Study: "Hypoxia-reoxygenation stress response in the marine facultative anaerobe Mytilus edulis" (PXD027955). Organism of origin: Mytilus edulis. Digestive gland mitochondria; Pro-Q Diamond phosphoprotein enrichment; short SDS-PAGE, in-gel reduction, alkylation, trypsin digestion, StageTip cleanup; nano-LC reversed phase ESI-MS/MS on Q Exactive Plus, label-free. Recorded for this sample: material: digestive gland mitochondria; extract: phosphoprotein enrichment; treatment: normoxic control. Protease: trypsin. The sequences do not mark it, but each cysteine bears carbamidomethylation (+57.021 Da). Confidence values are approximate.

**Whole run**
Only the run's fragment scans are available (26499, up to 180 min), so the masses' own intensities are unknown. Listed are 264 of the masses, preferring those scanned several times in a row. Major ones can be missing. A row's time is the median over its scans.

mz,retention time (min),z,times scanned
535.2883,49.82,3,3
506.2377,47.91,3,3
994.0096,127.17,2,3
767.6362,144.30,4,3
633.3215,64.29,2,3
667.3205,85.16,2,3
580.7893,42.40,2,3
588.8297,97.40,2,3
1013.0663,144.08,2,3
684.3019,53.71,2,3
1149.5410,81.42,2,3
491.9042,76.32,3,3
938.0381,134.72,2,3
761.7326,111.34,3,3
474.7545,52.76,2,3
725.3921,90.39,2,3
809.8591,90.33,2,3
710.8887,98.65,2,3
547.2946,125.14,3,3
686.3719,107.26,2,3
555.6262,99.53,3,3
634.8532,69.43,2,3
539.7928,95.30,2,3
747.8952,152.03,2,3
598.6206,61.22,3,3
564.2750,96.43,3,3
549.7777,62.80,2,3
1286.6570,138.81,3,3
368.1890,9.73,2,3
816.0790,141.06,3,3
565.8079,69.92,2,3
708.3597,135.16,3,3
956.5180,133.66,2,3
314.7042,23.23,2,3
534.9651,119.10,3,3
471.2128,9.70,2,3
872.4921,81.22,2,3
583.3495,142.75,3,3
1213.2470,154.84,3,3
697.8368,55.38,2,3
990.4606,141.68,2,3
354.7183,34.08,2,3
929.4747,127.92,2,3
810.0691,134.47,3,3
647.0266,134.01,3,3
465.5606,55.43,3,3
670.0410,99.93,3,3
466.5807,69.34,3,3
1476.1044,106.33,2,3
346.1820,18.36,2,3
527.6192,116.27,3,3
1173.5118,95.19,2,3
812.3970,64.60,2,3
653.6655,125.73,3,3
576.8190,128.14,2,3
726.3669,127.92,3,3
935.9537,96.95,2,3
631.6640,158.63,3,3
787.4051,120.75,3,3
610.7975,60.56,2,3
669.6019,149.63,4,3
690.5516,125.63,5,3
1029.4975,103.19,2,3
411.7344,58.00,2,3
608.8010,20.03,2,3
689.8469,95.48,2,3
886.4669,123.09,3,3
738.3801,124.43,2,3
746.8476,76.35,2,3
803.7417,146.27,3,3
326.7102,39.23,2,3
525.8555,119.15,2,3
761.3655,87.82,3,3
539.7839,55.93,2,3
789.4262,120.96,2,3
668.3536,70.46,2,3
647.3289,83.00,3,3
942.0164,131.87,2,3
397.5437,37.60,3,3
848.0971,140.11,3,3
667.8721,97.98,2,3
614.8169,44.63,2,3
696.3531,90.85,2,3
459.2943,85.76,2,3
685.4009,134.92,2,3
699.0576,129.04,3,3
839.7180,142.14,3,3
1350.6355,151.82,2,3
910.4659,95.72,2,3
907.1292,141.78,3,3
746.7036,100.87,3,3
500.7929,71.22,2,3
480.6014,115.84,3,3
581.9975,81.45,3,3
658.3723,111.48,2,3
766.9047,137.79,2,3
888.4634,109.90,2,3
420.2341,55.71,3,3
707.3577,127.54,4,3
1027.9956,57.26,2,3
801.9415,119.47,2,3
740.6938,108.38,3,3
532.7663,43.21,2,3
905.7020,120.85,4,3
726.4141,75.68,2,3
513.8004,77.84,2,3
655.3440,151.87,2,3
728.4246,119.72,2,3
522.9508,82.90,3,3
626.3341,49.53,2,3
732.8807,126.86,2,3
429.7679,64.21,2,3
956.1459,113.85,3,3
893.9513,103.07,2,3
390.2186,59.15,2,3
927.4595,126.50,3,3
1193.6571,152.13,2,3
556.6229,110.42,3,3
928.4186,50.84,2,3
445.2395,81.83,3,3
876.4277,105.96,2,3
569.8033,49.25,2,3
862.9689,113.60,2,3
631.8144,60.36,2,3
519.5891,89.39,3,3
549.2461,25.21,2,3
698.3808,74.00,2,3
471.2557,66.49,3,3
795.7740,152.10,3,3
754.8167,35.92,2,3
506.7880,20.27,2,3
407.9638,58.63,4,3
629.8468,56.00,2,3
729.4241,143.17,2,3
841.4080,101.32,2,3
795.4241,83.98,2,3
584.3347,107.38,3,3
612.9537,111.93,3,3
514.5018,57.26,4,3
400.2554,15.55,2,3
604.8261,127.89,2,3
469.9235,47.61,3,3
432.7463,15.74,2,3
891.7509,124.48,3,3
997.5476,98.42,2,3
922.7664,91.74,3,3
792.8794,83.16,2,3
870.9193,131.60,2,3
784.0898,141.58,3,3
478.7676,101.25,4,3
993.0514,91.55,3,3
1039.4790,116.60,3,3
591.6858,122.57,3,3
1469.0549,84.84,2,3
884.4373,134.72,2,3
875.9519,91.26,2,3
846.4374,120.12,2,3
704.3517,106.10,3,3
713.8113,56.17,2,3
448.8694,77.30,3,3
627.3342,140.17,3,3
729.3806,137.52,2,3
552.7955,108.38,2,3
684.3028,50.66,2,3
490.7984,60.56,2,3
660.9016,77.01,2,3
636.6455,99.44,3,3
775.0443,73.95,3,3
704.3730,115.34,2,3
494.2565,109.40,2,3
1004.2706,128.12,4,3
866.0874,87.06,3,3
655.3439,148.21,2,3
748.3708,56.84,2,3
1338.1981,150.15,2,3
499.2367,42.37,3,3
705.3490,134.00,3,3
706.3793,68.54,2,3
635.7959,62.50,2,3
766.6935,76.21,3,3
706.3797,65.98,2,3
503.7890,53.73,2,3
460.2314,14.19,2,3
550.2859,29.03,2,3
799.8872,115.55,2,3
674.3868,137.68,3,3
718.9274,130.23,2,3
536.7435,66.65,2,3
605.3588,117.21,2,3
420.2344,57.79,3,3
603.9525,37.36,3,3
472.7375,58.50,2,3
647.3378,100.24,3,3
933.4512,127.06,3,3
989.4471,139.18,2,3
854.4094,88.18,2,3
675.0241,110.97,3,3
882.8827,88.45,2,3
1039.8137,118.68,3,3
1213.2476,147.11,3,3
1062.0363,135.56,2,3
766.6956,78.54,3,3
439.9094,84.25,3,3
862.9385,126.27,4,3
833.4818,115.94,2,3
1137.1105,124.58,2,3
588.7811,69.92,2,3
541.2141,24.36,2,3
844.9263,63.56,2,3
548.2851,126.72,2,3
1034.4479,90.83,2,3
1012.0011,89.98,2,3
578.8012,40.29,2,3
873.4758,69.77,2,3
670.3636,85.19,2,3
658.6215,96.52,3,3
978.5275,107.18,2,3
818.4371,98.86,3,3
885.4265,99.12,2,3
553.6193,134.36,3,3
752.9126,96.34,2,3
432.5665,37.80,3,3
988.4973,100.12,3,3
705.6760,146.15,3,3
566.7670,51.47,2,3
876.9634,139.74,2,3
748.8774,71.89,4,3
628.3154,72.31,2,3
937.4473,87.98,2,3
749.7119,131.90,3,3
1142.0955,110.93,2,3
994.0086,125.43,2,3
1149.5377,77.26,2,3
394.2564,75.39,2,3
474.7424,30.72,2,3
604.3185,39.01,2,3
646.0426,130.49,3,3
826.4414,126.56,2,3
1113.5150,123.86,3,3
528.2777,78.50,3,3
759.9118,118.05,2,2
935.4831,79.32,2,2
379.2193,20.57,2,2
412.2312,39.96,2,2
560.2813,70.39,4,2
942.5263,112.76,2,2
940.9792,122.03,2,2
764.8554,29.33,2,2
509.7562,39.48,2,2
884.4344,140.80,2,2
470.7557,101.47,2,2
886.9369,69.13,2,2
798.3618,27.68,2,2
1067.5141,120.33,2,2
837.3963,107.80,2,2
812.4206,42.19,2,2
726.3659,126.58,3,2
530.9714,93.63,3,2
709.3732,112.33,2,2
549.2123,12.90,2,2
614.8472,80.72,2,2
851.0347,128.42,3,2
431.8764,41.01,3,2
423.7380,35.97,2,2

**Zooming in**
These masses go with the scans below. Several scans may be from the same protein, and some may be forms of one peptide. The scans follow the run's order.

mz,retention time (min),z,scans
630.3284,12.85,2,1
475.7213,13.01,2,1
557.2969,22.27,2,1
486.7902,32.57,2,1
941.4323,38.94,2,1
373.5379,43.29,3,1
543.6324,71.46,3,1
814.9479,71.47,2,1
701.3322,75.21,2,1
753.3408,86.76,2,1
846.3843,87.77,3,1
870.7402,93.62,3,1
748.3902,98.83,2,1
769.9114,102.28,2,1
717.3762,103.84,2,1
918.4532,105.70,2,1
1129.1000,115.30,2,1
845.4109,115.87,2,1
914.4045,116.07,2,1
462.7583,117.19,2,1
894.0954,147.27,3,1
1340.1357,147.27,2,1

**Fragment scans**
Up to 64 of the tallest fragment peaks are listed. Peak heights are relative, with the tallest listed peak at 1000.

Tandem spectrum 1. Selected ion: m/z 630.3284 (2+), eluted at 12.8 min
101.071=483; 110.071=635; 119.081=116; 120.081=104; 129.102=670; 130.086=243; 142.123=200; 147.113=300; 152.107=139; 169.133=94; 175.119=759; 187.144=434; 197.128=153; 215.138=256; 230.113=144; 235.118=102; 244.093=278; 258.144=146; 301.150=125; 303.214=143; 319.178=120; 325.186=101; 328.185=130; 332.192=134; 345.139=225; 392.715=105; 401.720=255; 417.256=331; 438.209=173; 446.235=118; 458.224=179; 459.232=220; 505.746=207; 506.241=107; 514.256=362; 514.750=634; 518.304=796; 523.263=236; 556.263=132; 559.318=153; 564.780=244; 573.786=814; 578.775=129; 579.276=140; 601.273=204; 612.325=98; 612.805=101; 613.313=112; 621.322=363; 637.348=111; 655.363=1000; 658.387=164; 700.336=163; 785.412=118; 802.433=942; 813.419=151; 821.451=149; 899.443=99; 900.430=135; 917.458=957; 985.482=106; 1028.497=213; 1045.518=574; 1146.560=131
Top candidate: LTQDFHTNKR
Estimated confidence: high
Source protein: Small ribosomal subunit protein eS17 (MEDL_10275, A0A8S3QLB0)
Annotation:
- 101.071: Imm-Q
- 110.071: Imm-H
- 120.081: Imm-F
- 175.119: y1
- 187.144: a2
- 197.128: b2-H2O
- 215.138: b2
- 230.113: internal-TQ
- 244.093: internal-QD
- 303.214: y2
- 319.178: y5-H2O++
- 325.186: b3-H2O
- 328.185: y5++
- 345.139: internal-TQD
- 392.715: y6-H2O++
- 401.720: y6++
- 417.256: y3
- 458.224: b4
- 459.232: y7++
- 514.256: y8-H2O++
- 514.750: y8-NH3++
- 518.304: y4
- 523.263: y8++
- 564.780: y9-H2O++
- 573.786: y9++
- 621.322: precursor-H2O++
- 637.348: y5-H2O
- 655.363: y5
- 785.412: y6-NH3
- 802.433: y6
- 899.443: y7-H2O
- 900.430: y7-NH3
- 917.458: y7
- 1028.497: y8-NH3
- 1045.518: y8
- 1146.560: y9

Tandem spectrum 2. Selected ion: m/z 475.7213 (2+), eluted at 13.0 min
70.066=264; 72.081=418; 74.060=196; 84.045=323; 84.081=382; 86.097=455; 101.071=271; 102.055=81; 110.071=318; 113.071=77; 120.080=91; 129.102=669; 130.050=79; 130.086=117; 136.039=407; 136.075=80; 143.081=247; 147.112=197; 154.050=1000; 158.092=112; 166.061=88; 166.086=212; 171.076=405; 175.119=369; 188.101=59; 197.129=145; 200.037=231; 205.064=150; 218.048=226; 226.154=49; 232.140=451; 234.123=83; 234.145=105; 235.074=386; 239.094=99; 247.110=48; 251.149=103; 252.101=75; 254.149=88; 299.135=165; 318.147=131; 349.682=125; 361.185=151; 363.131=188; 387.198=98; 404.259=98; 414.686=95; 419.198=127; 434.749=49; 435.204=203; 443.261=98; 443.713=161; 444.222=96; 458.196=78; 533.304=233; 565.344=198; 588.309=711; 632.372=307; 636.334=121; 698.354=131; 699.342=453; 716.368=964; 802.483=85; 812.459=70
Top candidate: SM(+15.99)QLNEGR
Estimated confidence: high
Source protein: Phosphoinositide phospholipase C (MEDL_50961, A0A8S3UCE1)
Annotation:
- 84.045: Imm-E-H2O
- 86.097: Imm-L/I
- 101.071: Imm-Q
- 102.055: Imm-E
- 158.092: y1-NH3
- 171.076: b2-CH4SO
- 175.119: y1
- 232.140: y2
- 235.074: b2
- 299.135: b3-CH4SO
- 349.682: y6-H2O++
- 361.185: y3
- 363.131: b3
- 458.196: y4-NH3
- 588.309: y5
- 698.354: y6-H2O
- 699.342: y6-NH3
- 716.368: y6

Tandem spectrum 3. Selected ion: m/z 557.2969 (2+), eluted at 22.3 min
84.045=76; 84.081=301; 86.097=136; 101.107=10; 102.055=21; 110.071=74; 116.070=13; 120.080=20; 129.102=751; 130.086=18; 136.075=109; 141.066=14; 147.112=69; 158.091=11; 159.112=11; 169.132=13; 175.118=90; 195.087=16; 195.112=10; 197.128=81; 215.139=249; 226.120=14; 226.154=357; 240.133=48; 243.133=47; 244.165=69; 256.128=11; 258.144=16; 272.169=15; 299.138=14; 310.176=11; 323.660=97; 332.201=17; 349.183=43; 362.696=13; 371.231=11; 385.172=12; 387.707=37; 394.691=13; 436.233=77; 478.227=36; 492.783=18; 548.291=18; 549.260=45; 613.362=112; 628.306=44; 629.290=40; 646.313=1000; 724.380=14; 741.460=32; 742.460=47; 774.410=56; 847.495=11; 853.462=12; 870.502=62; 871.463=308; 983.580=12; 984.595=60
Top candidate: ELPKPAESSR
Estimated confidence: high
Source protein: SAM domain-containing protein (MEDL_4681, A0A8S3PYR3)
Annotation:
- 84.045: Imm-E-H2O
- 84.081: Imm-K-NH3
- 86.097: Imm-L/I
- 101.107: Imm-K
- 102.055: a1
- 158.091: y1-NH3
- 175.118: y1
- 215.139: a2
- 226.154: internal-PK
- 243.133: b2
- 310.176: b6-NH3++
- 323.660: y6++
- 349.183: y3
- 385.172: internal-PAES
- 387.707: y7++
- 436.233: y8++
- 478.227: y4
- 492.783: y9++
- 548.291: precursor-H2O++
- 549.260: y5
- 628.306: y6-H2O
- 629.290: y6-NH3
- 646.313: y6
- 774.410: y7
- 853.462: y8-H2O
- 871.463: y8

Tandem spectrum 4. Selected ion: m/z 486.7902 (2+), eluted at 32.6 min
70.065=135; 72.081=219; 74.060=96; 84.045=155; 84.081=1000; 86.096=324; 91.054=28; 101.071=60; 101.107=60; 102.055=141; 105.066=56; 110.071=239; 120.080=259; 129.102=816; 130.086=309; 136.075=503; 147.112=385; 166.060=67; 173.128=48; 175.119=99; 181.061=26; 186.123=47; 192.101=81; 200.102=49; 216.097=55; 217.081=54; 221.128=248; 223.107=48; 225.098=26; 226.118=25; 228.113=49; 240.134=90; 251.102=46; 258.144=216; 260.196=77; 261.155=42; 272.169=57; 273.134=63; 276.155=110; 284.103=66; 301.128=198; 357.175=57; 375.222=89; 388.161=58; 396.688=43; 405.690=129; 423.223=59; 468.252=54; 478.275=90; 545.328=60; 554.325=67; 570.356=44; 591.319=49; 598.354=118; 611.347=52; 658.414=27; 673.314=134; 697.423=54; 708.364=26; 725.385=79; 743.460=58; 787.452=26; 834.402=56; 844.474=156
Top candidate: KGELGIVEK
Estimated confidence: high
Source protein: 3'(2'),5'-bisphosphate nucleotidase 1 (MEDL_40143, A0A8S3TD23)
Annotation:
- 72.081: Imm-V
- 84.045: Imm-E-H2O
- 84.081: Imm-K-NH3
- 86.096: Imm-L/I
- 101.107: a1
- 102.055: Imm-E
- 129.102: y1-H2O
- 130.086: y1-NH3
- 147.112: y1
- 186.123: b2
- 258.144: y2-H2O
- 276.155: y2
- 357.175: internal-GELG
- 375.222: y3
- 478.275: precursor-NH3++
- 545.328: y5
- 570.356: a6
- 598.354: b6
- 658.414: y6
- 697.423: b7
- 787.452: y7
- 844.474: y8

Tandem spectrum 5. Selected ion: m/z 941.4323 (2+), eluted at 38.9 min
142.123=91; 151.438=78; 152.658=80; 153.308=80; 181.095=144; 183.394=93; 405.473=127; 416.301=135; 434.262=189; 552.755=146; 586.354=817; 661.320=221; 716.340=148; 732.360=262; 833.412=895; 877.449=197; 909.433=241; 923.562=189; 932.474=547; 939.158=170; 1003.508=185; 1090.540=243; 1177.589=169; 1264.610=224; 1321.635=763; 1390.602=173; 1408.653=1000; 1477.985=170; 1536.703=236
Top candidate: M(+15.99)PTQSGSSSAVTAATENAR
Estimated confidence: high
Source protein: Uncharacterized protein (MEDL_49841, A0A8S3TUS9)
Annotation:
- 181.095: b2-CH4SO
- 661.320: y6
- 732.360: y7
- 833.412: y8
- 909.433: precursor-CH4SO++
- 932.474: y9
- 1003.508: y10
- 1090.540: y11
- 1177.589: y12
- 1264.610: y13
- 1321.635: y14
- 1408.653: y15
- 1536.703: y16

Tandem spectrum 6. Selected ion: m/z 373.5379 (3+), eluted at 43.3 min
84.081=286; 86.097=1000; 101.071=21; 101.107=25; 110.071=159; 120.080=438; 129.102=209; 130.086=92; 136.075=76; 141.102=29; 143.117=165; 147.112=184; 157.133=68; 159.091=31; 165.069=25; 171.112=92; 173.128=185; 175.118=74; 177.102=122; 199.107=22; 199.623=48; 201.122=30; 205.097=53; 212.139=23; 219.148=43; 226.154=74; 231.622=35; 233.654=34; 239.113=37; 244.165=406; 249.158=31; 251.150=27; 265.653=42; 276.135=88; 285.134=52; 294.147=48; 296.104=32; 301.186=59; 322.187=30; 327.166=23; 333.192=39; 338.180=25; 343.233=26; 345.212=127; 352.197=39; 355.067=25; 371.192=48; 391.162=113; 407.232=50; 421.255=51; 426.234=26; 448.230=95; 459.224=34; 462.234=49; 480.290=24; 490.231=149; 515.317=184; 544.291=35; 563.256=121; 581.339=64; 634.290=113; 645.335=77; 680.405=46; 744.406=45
Top candidate: VAGFVTHLM(+15.99)K
Estimated confidence: high
Source protein: Small ribosomal subunit protein eS17 (MEDL_10275, A0A8S3QLB0)
Annotation:
- 84.081: Imm-K-NH3
- 86.097: Imm-L/I
- 101.107: Imm-K
- 110.071: Imm-H
- 120.080: Imm-F
- 129.102: y1-H2O
- 130.086: y1-NH3
- 143.117: a2
- 147.112: y1
- 171.112: b2
- 294.147: y2
- 338.180: internal-VTH
- 343.233: y3-CH4SO
- 352.197: internal-THL
- 407.232: y3
- 480.290: y4-CH4SO
- 544.291: y4
- 581.339: y5-CH4SO
- 645.335: y5
- 680.405: y6-CH4SO
- 744.406: y6
Probably mixed in: M(+15.99)KDVLGITPK [z=3] - y2 244.165, b2 276.135, y3 345.212, b3 391.162, b4 490.231, y5 515.317

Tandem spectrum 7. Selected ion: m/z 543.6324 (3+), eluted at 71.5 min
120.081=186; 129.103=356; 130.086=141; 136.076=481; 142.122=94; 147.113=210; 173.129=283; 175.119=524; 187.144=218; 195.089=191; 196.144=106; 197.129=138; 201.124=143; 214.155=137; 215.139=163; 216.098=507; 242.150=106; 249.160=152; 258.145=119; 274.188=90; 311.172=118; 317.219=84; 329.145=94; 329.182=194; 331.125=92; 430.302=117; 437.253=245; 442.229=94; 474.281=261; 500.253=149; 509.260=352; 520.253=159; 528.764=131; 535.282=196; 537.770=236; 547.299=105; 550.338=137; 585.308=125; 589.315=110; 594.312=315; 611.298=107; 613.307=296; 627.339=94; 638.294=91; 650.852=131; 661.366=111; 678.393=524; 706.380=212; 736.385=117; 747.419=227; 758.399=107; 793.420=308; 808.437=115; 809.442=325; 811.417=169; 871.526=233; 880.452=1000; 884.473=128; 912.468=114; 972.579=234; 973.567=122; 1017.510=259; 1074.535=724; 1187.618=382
Top candidate: LSQILGHSDQLYVR
Estimated confidence: high
Source protein: Tumor protein p53-inducible protein 11 (MEDL_13101, A0A8S3QZE8)
Annotation:
- 136.076: Imm-Y
- 173.129: a2
- 175.119: y1
- 195.089: internal-GH
- 201.124: b2
- 214.155: internal-QI-CO
- 216.098: internal-SQ
- 242.150: internal-QI
- 274.188: y2
- 311.172: b3-H2O
- 329.182: b3
- 331.125: internal-SDQ
- 437.253: y3
- 500.253: y8-H2O++
- 509.260: y8++
- 528.764: y9-H2O++
- 537.770: y9++
- 550.338: y4
- 585.308: y10-H2O++
- 594.312: y10++
- 650.852: y11++
- 661.366: y5-NH3
- 678.393: y5
- 758.399: y13++
- 793.420: y6
- 880.452: y7
- 1017.510: y8
- 1074.535: y9
- 1187.618: y10
Probably mixed in: ITNDVILAVK [z=2] - y1 147.113, b2 215.139, y3 317.219, y4 430.302, y8 871.526, y9 972.579

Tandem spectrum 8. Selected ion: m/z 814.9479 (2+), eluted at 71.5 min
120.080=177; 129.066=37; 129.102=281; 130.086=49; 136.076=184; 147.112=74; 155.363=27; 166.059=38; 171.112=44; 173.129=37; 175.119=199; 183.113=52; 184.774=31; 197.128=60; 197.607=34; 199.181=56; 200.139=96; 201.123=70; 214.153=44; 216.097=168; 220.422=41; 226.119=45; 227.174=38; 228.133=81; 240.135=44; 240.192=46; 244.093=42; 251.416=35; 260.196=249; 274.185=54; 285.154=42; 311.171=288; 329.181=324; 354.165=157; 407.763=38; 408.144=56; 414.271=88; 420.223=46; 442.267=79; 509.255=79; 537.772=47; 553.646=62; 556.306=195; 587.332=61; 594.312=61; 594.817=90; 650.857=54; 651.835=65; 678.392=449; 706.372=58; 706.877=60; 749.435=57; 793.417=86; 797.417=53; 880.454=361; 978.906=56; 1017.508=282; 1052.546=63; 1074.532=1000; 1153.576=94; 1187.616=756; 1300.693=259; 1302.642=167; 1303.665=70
The same neutral mass as scan 7, at another charge and at about the same time. Shared peaks include that scan's y7, y8, y8++, y9, y9++, y10, y10++ and y11++.
Top candidate: LSQILGHSDQLYVR
Estimated confidence: fairly high
Source protein: Tumor protein p53-inducible protein 11 (MEDL_13101, A0A8S3QZE8)
Annotation:
- 136.076: Imm-Y
- 171.112: internal-LG
- 173.129: a2
- 175.119: y1
- 183.113: b2-H2O
- 199.181: internal-IL-CO
- 201.123: b2
- 216.097: internal-SQ
- 227.174: internal-IL
- 244.093: internal-DQ
- 274.185: y2
- 311.171: b3-H2O
- 329.181: b3
- 414.271: a4
- 420.223: y3-NH3
- 442.267: b4
- 509.255: y8++
- 537.772: y9++
- 594.312: y10++
- 594.817: y10++ M+1
- 650.857: y11++
- 678.392: y5
- 706.372: y12-NH3++
- 706.877: y12-NH3++ M+1
- 749.435: b7
- 793.417: y6
- 880.454: y7
- 1017.508: y8
- 1074.532: y9
- 1187.616: y10
- 1300.693: y11

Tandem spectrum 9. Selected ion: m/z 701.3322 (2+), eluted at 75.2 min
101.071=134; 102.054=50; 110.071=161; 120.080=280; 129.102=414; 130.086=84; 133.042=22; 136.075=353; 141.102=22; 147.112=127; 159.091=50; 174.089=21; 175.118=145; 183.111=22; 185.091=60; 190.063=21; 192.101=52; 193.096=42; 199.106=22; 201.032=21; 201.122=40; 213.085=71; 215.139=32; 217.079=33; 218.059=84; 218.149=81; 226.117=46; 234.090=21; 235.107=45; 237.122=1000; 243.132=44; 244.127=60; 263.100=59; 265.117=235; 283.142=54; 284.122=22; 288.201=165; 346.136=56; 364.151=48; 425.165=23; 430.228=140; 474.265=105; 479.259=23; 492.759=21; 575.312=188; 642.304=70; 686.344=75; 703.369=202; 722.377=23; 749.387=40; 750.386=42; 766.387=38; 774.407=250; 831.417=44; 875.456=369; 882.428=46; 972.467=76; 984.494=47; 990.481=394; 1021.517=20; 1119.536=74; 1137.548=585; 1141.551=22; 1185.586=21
Top candidate: TYFDTAQTGELR
Estimated confidence: high
Source protein: Uncharacterized protein (MEDL_42025, A0A8S3TCA2)
Annotation:
- 101.071: Imm-Q
- 102.054: Imm-E
- 120.080: Imm-F
- 136.075: Imm-Y
- 175.118: y1
- 215.139: internal-EL-CO
- 217.079: internal-DT
- 235.107: internal-FD-CO
- 237.122: a2
- 243.132: internal-EL
- 263.100: internal-FD
- 265.117: b2
- 288.201: y2
- 346.136: internal-FDT-H2O
- 364.151: internal-FDT
- 474.265: y4
- 575.312: y5
- 686.344: y6-NH3
- 703.369: y6
- 774.407: y7
- 875.456: y8
- 972.467: y9-H2O
- 990.481: y9
- 1119.536: y10-H2O
- 1137.548: y10

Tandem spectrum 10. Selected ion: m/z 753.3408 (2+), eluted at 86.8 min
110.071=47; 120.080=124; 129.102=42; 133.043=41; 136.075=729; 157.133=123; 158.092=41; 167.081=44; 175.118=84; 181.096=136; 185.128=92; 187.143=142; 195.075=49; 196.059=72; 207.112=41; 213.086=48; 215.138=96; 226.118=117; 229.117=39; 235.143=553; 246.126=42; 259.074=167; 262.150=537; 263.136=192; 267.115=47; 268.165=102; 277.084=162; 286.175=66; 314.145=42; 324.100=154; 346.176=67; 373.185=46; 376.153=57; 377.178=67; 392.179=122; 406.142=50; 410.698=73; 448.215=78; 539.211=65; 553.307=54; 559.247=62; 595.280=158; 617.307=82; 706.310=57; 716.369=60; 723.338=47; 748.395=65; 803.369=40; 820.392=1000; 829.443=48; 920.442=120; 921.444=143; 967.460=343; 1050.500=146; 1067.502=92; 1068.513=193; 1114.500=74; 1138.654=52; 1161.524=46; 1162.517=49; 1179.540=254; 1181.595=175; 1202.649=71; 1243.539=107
Top candidate: YVEM(+15.99)FPQFADSR
Estimated confidence: high
Source protein: NAPA (MEDL_7155, A0A8S3Q9Q9)
Annotation:
- 120.080: Imm-F
- 136.075: Imm-Y
- 158.092: y1-NH3
- 175.118: y1
- 226.118: internal-PQ
- 229.117: internal-VE
- 235.143: a2
- 259.074: internal-EM(+15.99)-H2O
- 262.150: y2
- 263.136: b2
- 277.084: internal-EM(+15.99)
- 373.185: internal-FPQ
- 376.153: internal-VEM(+15.99)
- 377.178: y3
- 392.179: b3
- 410.698: y7++
- 448.215: y4
- 539.211: b4
- 559.247: internal-PQFAD
- 595.280: y5
- 706.310: y6-NH3
- 723.338: y6
- 803.369: y7-NH3
- 820.392: y7
- 967.460: y8
- 1050.500: y9-CH4SO
- 1114.500: y9
- 1179.540: y10-CH4SO
- 1243.539: y10
Probably mixed in: AITLANQANCPLYIVHVM(+15.99)SK [z=3] - b2 185.128, b3 286.175, y5 617.307, y6 716.369, y10 1202.649

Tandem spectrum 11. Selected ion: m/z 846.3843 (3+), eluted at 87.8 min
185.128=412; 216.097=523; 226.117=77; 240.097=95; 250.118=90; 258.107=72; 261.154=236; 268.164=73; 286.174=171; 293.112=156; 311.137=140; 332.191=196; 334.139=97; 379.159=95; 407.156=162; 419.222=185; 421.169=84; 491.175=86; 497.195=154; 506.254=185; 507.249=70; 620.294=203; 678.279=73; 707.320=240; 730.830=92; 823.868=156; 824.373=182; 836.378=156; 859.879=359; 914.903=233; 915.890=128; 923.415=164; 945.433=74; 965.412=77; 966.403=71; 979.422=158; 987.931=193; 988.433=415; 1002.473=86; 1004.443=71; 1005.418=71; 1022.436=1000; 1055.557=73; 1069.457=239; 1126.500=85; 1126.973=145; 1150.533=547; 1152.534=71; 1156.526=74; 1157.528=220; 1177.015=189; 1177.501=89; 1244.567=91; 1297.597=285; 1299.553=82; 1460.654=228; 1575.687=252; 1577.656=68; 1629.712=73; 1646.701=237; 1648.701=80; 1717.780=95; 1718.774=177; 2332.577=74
Top candidate: AITNYEQAADYFKGEESNSSANK
Estimated confidence: high
Source protein: NAPA (MEDL_7155, A0A8S3Q9Q9)
Annotation:
- 185.128: b2
- 216.097: internal-TN
- 240.097: internal-EQ-H2O
- 258.107: internal-EQ
- 261.154: y2
- 268.164: b3-H2O
- 286.174: b3
- 293.112: internal-YE
- 311.137: internal-YF
- 332.191: y3
- 379.159: internal-TNY
- 407.156: internal-NYE
- 419.222: y4
- 421.169: internal-YEQ
- 506.254: y5
- 620.294: y6
- 707.320: y7
- 730.830: y13++
- 823.868: y15++
- 824.373: y15++ M+1
- 836.378: y8
- 914.903: y17-NH3++
- 923.415: y17++
- 945.433: b9-NH3
- 965.412: y9
- 979.422: y18-NH3++
- 987.931: y18++
- 988.433: y18++ M+1
- 1005.418: y10-NH3
- 1022.436: y10
- 1069.457: y19++
- 1126.500: y20++
- 1150.533: y11
- 1177.015: y21++
- 1297.597: y12
- 1460.654: y13
- 1575.687: y14
- 1629.712: y15-NH3
- 1646.701: y15
- 1717.780: y16
- 1718.774: y16 M+1

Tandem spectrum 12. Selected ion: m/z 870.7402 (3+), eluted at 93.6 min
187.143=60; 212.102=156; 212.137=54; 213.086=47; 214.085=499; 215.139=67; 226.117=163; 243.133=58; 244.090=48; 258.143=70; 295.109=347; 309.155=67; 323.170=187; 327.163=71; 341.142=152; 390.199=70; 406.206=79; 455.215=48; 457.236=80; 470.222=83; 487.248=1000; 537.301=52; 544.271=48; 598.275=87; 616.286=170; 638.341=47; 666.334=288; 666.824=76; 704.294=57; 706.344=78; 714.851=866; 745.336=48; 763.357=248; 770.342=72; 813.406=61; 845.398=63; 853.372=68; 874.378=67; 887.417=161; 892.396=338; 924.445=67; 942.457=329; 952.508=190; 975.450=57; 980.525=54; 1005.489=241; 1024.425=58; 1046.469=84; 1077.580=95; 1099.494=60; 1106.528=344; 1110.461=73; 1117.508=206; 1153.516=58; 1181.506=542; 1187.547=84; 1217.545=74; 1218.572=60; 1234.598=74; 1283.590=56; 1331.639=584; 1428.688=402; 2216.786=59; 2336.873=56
Top candidate: FM(+15.99)LDDSKDAAAPPQTLEFEPNEK isolated at M+1
Estimated confidence: high
Source protein: Uncharacterized protein (MEDL_5060, A0A8S3Q620)
Annotation:
- 187.143: internal-TL-CO
- 212.102: internal-PN
- 215.139: internal-TL
- 226.117: internal-PQ
- 243.133: internal-LE
- 244.090: internal-NE
- 258.143: y2-H2O
- 295.109: b2
- 309.155: internal-PQT-H2O
- 323.170: internal-PPQ
- 327.163: internal-PQT
- 341.142: internal-EPN
- 390.199: y3
- 470.222: y4-NH3
- 487.248: y4
- 537.301: internal-PPQTL
- 598.275: y5-H2O
- 616.286: y5
- 706.344: y12-NH3++
- 714.851: y12++
- 745.336: y6-H2O
- 763.357: y6
- 853.372: b7
- 874.378: y7-H2O
- 892.396: y7
- 1005.489: y8
- 1046.469: b10-CH4SO
- 1106.528: y9
- 1110.461: b10
- 1117.508: b11-CH4SO
- 1153.516: a11
- 1181.506: b11
- 1217.545: y10-NH3
- 1234.598: y10
- 1331.639: y11
- 1428.688: y12

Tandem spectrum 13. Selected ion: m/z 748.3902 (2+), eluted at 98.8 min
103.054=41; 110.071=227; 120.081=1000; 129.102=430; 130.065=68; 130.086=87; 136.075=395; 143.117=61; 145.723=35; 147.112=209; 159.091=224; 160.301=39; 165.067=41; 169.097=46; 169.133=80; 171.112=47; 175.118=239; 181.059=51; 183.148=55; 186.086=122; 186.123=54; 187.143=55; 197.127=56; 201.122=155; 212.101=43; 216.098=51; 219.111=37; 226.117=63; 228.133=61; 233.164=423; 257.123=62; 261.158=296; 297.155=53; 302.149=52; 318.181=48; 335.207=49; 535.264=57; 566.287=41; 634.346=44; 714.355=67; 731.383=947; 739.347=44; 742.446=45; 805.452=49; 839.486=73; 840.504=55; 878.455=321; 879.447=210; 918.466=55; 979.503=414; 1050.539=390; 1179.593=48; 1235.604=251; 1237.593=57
Top candidate: FLGQATFPVSCLR
Estimated confidence: high
Source protein: Phosphoinositide phospholipase C (MEDL_50961, A0A8S3UCE1)
Annotation:
- 120.081: Imm-F
- 143.117: internal-LG-CO
- 169.133: internal-PV-CO
- 171.112: internal-LG
- 175.118: y1
- 186.086: internal-GQ
- 197.127: internal-PV
- 233.164: a2
- 257.123: internal-GQA
- 261.158: b2
- 318.181: b3
- 535.264: y4
- 714.355: y6-NH3
- 731.383: y6
- 878.455: y7
- 979.503: y8
- 1050.539: y9
- 1235.604: y11

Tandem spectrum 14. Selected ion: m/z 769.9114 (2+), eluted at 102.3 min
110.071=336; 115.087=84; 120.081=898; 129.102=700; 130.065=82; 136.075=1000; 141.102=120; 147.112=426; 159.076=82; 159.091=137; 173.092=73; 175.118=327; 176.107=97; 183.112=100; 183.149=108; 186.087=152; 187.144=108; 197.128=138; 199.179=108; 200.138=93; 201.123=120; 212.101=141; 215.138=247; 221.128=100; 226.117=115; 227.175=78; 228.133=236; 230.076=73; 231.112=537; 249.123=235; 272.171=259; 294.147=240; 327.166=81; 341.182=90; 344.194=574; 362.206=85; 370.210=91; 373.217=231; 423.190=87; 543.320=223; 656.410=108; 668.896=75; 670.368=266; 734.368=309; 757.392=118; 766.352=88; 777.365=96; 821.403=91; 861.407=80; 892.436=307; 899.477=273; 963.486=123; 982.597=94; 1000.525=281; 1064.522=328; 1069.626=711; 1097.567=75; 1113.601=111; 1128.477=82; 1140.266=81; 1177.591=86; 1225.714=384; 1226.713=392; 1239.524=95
Top candidate: FTLLTAASPLTEM(+15.99)K
Estimated confidence: high
Source protein: ARFGEF (MEDL_29953, A0A8S3SCJ6)
Annotation:
- 120.081: Imm-F
- 129.102: y1-H2O
- 147.112: y1
- 221.128: a2
- 231.112: b2-H2O
- 249.123: b2
- 294.147: y2
- 327.166: internal-AASP
- 344.194: b3-H2O
- 362.206: b3
- 423.190: y3
- 734.368: y6
- 821.403: y7
- 892.436: y8
- 899.477: y9-CH4SO
- 963.486: y9
- 1000.525: y10-CH4SO
- 1064.522: y10
- 1177.591: y11
Probably mixed in: LAQGVSNVLLAVTPR [z=2] - y1 175.118, y2 272.171, b4 370.210, y3 373.217, y5 543.320, y6 656.410, y9 982.597, y10 1069.626, y12 1225.714

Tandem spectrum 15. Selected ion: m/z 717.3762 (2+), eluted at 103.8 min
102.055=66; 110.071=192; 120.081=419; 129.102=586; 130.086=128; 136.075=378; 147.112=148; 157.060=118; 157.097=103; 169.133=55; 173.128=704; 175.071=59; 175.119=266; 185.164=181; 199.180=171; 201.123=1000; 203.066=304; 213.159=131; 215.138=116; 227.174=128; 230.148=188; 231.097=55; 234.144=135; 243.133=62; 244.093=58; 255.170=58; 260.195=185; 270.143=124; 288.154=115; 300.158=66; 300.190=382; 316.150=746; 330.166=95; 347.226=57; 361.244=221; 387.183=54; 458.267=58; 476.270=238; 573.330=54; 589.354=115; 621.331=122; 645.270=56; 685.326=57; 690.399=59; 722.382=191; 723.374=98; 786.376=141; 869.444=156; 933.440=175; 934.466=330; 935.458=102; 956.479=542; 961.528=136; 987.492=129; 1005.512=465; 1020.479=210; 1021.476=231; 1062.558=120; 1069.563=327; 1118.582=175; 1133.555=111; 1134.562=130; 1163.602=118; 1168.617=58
Top candidate: SDLLADETLDTKL
Estimated confidence: fairly high
Source protein: 3'(2'),5'-bisphosphate nucleotidase 1 (MEDL_40143, A0A8S3TD23)
Annotation:
- 102.055: Imm-E
- 175.071: a2
- 203.066: b2
- 260.195: y2
- 288.154: a3
- 316.150: b3
- 330.166: internal-TLD
- 361.244: y3
- 458.267: y4-H2O
- 476.270: y4
- 589.354: y5
- 690.399: y6
- 934.466: y8
- 987.492: y9-H2O
- 1005.512: y9
- 1118.582: y10

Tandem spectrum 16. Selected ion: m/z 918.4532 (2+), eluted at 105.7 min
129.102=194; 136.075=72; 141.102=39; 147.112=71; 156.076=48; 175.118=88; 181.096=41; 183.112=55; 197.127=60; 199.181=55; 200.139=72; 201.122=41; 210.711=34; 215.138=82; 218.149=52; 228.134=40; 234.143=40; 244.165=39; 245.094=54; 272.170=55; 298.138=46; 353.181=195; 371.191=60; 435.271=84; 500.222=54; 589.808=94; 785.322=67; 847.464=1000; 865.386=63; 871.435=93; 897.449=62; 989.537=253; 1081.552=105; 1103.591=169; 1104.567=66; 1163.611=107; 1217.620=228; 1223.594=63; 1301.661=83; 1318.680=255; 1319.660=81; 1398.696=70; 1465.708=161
Top candidate: EIQM(+15.99)TNNAAPLSDIFR
Estimated confidence: high
Source protein: Uncharacterized protein (MEDL_49841, A0A8S3TUS9)
Annotation:
- 175.118: y1
- 183.112: internal-LS-H2O
- 201.122: internal-LS
- 215.138: a2
- 353.181: b3-H2O
- 371.191: b3
- 435.271: y3
- 847.464: y7
- 989.537: y9
- 1103.591: y10
- 1217.620: y11
- 1318.680: y12
- 1465.708: y13

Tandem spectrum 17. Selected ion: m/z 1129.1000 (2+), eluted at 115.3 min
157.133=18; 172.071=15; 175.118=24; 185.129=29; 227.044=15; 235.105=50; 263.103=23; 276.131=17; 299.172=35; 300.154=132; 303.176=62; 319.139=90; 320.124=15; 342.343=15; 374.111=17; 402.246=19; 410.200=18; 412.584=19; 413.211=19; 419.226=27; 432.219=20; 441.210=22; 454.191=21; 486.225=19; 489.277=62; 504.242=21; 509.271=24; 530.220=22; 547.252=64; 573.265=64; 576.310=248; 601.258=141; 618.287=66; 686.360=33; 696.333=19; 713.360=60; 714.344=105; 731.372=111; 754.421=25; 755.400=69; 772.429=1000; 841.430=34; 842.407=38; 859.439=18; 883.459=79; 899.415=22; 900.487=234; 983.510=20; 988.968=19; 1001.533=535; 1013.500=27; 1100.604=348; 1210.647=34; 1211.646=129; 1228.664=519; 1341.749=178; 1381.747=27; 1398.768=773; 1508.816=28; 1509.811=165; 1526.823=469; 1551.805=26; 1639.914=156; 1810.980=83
Top candidate: ALDFGNLQGLQVTQPVSSVQR
Estimated confidence: high
Source protein: Small ribosomal subunit protein eS17 (MEDL_10275, A0A8S3QLB0)
Annotation:
- 157.133: a2
- 172.071: internal-GN
- 175.118: y1
- 185.129: b2
- 235.105: internal-DF-CO
- 263.103: internal-DF
- 299.172: internal-LQG
- 300.154: b3
- 303.176: y2
- 319.139: internal-FGN
- 320.124: internal-DFG
- 402.246: y3
- 413.211: internal-GNLQ
- 489.277: y4
- 504.242: b5
- 576.310: y5
- 601.258: b6-NH3
- 618.287: b6
- 713.360: b7-H2O
- 714.344: b7-NH3
- 731.372: b7
- 754.421: y7-H2O
- 755.400: y7-NH3
- 772.429: y7
- 842.407: b8-NH3
- 859.439: b8
- 883.459: y8-NH3
- 899.415: b9-NH3
- 900.487: y8
- 1001.533: y9
- 1100.604: y10
- 1210.647: y11-H2O
- 1211.646: y11-NH3
- 1228.664: y11
- 1341.749: y12
- 1381.747: y13-NH3
- 1398.768: y13
- 1508.816: y14-H2O
- 1509.811: y14-NH3
- 1526.823: y14
- 1639.914: y15
- 1810.980: y17

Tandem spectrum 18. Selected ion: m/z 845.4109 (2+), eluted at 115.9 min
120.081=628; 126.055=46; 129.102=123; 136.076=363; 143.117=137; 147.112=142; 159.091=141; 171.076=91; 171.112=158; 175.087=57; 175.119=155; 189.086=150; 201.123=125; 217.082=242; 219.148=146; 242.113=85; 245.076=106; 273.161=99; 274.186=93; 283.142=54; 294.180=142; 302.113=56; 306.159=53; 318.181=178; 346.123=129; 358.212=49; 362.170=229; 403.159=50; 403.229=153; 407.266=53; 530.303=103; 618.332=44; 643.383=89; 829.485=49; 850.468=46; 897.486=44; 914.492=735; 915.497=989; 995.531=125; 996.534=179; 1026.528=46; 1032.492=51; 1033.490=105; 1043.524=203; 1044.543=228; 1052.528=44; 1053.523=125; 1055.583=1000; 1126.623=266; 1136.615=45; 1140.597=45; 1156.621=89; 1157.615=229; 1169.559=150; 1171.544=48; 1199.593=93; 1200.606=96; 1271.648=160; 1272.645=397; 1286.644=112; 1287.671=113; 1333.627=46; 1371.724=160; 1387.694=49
Top candidate: WDTCAPESVLAAVGGR isolated at M+1
Estimated confidence: high
Source protein: 3'(2'),5'-bisphosphate nucleotidase 1 (MEDL_40143, A0A8S3TD23)
Annotation:
- 159.091: Imm-W
- 175.119: y1
- 302.113: b2
- 403.159: b3
- 530.303: y6
- 643.383: y7
- 829.485: y9
- 1055.583: y11
- 1126.623: y12
- 1286.644: y13
- 1387.694: y14

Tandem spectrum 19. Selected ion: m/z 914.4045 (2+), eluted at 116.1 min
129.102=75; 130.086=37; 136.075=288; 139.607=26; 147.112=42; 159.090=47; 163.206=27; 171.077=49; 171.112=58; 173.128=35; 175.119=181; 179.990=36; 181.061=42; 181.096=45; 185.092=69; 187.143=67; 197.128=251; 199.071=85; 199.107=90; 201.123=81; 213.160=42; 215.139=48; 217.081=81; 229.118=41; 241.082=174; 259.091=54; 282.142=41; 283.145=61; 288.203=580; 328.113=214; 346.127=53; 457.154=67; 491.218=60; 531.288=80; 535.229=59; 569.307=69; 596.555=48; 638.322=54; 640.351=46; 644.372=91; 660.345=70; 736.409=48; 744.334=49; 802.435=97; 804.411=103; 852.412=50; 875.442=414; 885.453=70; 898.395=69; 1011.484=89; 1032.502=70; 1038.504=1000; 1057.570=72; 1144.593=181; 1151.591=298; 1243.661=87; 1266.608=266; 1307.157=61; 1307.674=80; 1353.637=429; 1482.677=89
Top candidate: ESEESDIYACIQDLR
Estimated confidence: high
Source protein: Phosphoinositide phospholipase C (MEDL_50961, A0A8S3UCE1)
Annotation:
- 136.075: Imm-Y
- 175.119: y1
- 199.071: b2-H2O
- 201.123: internal-DI-CO
- 217.081: b2
- 229.118: internal-DI
- 241.082: internal-EE-H2O
- 259.091: internal-EE
- 288.203: y2
- 328.113: b3-H2O
- 346.127: b3
- 457.154: b4-H2O
- 531.288: y4
- 644.372: y5
- 804.411: y6
- 875.442: y7
- 1038.504: y8
- 1151.591: y9
- 1266.608: y10
- 1353.637: y11
- 1482.677: y12

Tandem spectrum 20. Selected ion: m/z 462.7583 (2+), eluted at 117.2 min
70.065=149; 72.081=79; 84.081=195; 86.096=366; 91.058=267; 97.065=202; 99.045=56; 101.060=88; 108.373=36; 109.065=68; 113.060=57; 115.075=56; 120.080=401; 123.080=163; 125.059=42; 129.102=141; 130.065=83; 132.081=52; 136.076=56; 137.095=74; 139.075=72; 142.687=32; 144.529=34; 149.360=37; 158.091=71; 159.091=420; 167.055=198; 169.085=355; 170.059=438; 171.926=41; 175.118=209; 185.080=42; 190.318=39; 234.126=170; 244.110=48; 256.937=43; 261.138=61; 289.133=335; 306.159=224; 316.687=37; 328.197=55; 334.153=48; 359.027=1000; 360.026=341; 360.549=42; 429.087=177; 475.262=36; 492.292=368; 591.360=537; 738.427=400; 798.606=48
Top candidate: WFVFGLR
Estimated confidence: fairly high
Source protein: PH domain-containing protein (MEDL_19088, A0A8S3R9X6)
Annotation:
- 72.081: Imm-V
- 86.096: Imm-L/I
- 120.080: Imm-F
- 158.091: y1-NH3
- 159.091: Imm-W
- 175.118: y1
- 306.159: a2
- 328.197: y3-NH3
- 334.153: b2
- 475.262: y4-NH3
- 492.292: y4
- 591.360: y5
- 738.427: y6

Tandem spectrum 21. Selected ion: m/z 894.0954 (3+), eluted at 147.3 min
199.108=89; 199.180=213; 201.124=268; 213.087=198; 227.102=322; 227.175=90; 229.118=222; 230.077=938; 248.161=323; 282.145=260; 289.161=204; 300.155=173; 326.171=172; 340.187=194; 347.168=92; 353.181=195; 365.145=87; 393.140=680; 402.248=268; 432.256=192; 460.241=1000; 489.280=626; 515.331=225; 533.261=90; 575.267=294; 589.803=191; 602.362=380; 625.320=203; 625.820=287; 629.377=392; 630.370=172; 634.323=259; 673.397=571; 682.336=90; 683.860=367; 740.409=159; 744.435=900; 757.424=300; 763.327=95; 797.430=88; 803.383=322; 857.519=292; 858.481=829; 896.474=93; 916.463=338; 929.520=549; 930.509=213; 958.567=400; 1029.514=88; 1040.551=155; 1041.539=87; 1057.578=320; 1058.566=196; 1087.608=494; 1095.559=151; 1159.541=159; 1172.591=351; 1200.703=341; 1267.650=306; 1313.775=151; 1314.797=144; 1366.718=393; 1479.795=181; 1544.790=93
Top candidate: DNYVPEISFIDQNDIIEVDPDTK isolated at M+1
Estimated confidence: fairly high
Source protein: Small ribosomal subunit protein eS17 (MEDL_10275, A0A8S3QLB0)
Annotation:
- 230.077: b2
- 248.161: y2
- 326.171: internal-VPE
- 340.187: internal-PEI
- 365.145: a3
- 393.140: b3
- 460.241: y4
- 575.267: y5
- 803.383: y7
- 916.463: y8

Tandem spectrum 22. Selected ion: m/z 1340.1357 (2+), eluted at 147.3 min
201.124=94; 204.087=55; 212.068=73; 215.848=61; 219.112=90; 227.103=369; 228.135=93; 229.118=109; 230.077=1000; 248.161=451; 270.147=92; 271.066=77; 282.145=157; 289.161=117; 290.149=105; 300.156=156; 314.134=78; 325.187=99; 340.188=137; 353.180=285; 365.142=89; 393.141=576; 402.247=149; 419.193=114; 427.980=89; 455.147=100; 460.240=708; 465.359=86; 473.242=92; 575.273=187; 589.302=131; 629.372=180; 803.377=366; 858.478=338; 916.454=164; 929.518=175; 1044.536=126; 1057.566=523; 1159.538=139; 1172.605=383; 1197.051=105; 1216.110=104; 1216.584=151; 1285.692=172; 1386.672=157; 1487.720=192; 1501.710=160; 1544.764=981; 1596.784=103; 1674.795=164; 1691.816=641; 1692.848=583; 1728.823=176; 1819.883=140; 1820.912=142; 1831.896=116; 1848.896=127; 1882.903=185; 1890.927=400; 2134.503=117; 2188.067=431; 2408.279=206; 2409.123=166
Top candidate: DNYVPEISFIDQNDIIEVDPDTK
Estimated confidence: high
Source protein: Small ribosomal subunit protein eS17 (MEDL_10275, A0A8S3QLB0)
Annotation:
- 212.068: b2-H2O
- 230.077: b2
- 248.161: y2
- 314.134: internal-PDT
- 340.188: internal-PEI
- 365.142: a3
- 393.141: b3
- 460.240: y4
- 575.273: y5
- 803.377: y7
- 916.454: y8
- 1386.672: y12
- 1501.710: y13
- 1596.784: y14-H2O
- 1848.896: y16
- 2188.067: y19

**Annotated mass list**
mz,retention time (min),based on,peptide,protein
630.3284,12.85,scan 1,LTQDFHTNKR,Small ribosomal subunit protein eS17 (A0A8S3QLB0)
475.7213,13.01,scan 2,SM(+15.99)QLNEGR,Phosphoinositide phospholipase C (A0A8S3UCE1)
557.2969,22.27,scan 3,ELPKPAESSR,SAM domain-containing protein (A0A8S3PYR3)
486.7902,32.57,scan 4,KGELGIVEK,"3'(2'),5'-bisphosphate nucleotidase 1 (A0A8S3TD23)"
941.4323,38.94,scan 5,M(+15.99)PTQSGSSSAVTAATENAR,Uncharacterized protein (A0A8S3TUS9)
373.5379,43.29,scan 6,VAGFVTHLM(+15.99)K,Small ribosomal subunit protein eS17 (A0A8S3QLB0)
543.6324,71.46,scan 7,LSQILGHSDQLYVR,Tumor protein p53-inducible protein 11 (A0A8S3QZE8)
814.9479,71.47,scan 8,LSQILGHSDQLYVR,Tumor protein p53-inducible protein 11 (A0A8S3QZE8)
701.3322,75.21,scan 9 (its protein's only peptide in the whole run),TYFDTAQTGELR,Uncharacterized protein (A0A8S3TCA2) (rests on one peptide)
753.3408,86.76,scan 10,YVEM(+15.99)FPQFADSR,NAPA (A0A8S3Q9Q9)
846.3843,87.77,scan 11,AITNYEQAADYFKGEESNSSANK,NAPA (A0A8S3Q9Q9)
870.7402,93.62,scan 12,FM(+15.99)LDDSKDAAAPPQTLEFEPNEK isolated at M+1,Uncharacterized protein (A0A8S3Q620)
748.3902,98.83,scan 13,FLGQATFPVSCLR,Phosphoinositide phospholipase C (A0A8S3UCE1)
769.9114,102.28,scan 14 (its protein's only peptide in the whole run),FTLLTAASPLTEM(+15.99)K,ARFGEF (A0A8S3SCJ6) (rests on one peptide)
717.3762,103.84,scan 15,SDLLADETLDTKL,"3'(2'),5'-bisphosphate nucleotidase 1 (A0A8S3TD23)"
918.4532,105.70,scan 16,EIQM(+15.99)TNNAAPLSDIFR,Uncharacterized protein (A0A8S3TUS9)
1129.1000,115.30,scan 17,ALDFGNLQGLQVTQPVSSVQR,Small ribosomal subunit protein eS17 (A0A8S3QLB0)
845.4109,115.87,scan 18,WDTCAPESVLAAVGGR isolated at M+1,"3'(2'),5'-bisphosphate nucleotidase 1 (A0A8S3TD23)"
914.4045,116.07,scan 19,ESEESDIYACIQDLR,Phosphoinositide phospholipase C (A0A8S3UCE1)
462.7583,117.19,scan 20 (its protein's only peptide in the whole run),WFVFGLR,PH domain-containing protein (A0A8S3R9X6) (rests on one peptide)
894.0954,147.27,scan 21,DNYVPEISFIDQNDIIEVDPDTK isolated at M+1,Small ribosomal subunit protein eS17 (A0A8S3QLB0)
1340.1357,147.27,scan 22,DNYVPEISFIDQNDIIEVDPDTK,Small ribosomal subunit protein eS17 (A0A8S3QLB0)

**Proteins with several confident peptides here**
- Scans 1, 6, 17, 21 and 22: 4 peptides of Small ribosomal subunit protein eS17 (MEDL_10275, A0A8S3QLB0). These scans cover residues 57-66, 83-92, 115-137 and 142-162 of its 171 residues.
- Scans 2, 13 and 19: 3 peptides of Phosphoinositide phospholipase C (MEDL_50961, A0A8S3UCE1). These scans cover residues 29-36, 156-168 and 200-214 of its 393 residues.
- Scans 4, 15 and 18: 3 peptides of 3'(2'),5'-bisphosphate nucleotidase 1 (MEDL_40143, A0A8S3TD23). These scans cover residues 32-40, 246-261 and 353-365 of its 365 residues.
- Scans 5 and 16: 2 peptides of Uncharacterized protein (MEDL_49841, A0A8S3TUS9). These scans cover residues 435-453 and 556-571 of its 703 residues.
- Scans 10 and 11: 2 peptides of NAPA (MEDL_7155, A0A8S3Q9Q9). These scans cover residues 136-158 and 223-234 of its 288 residues.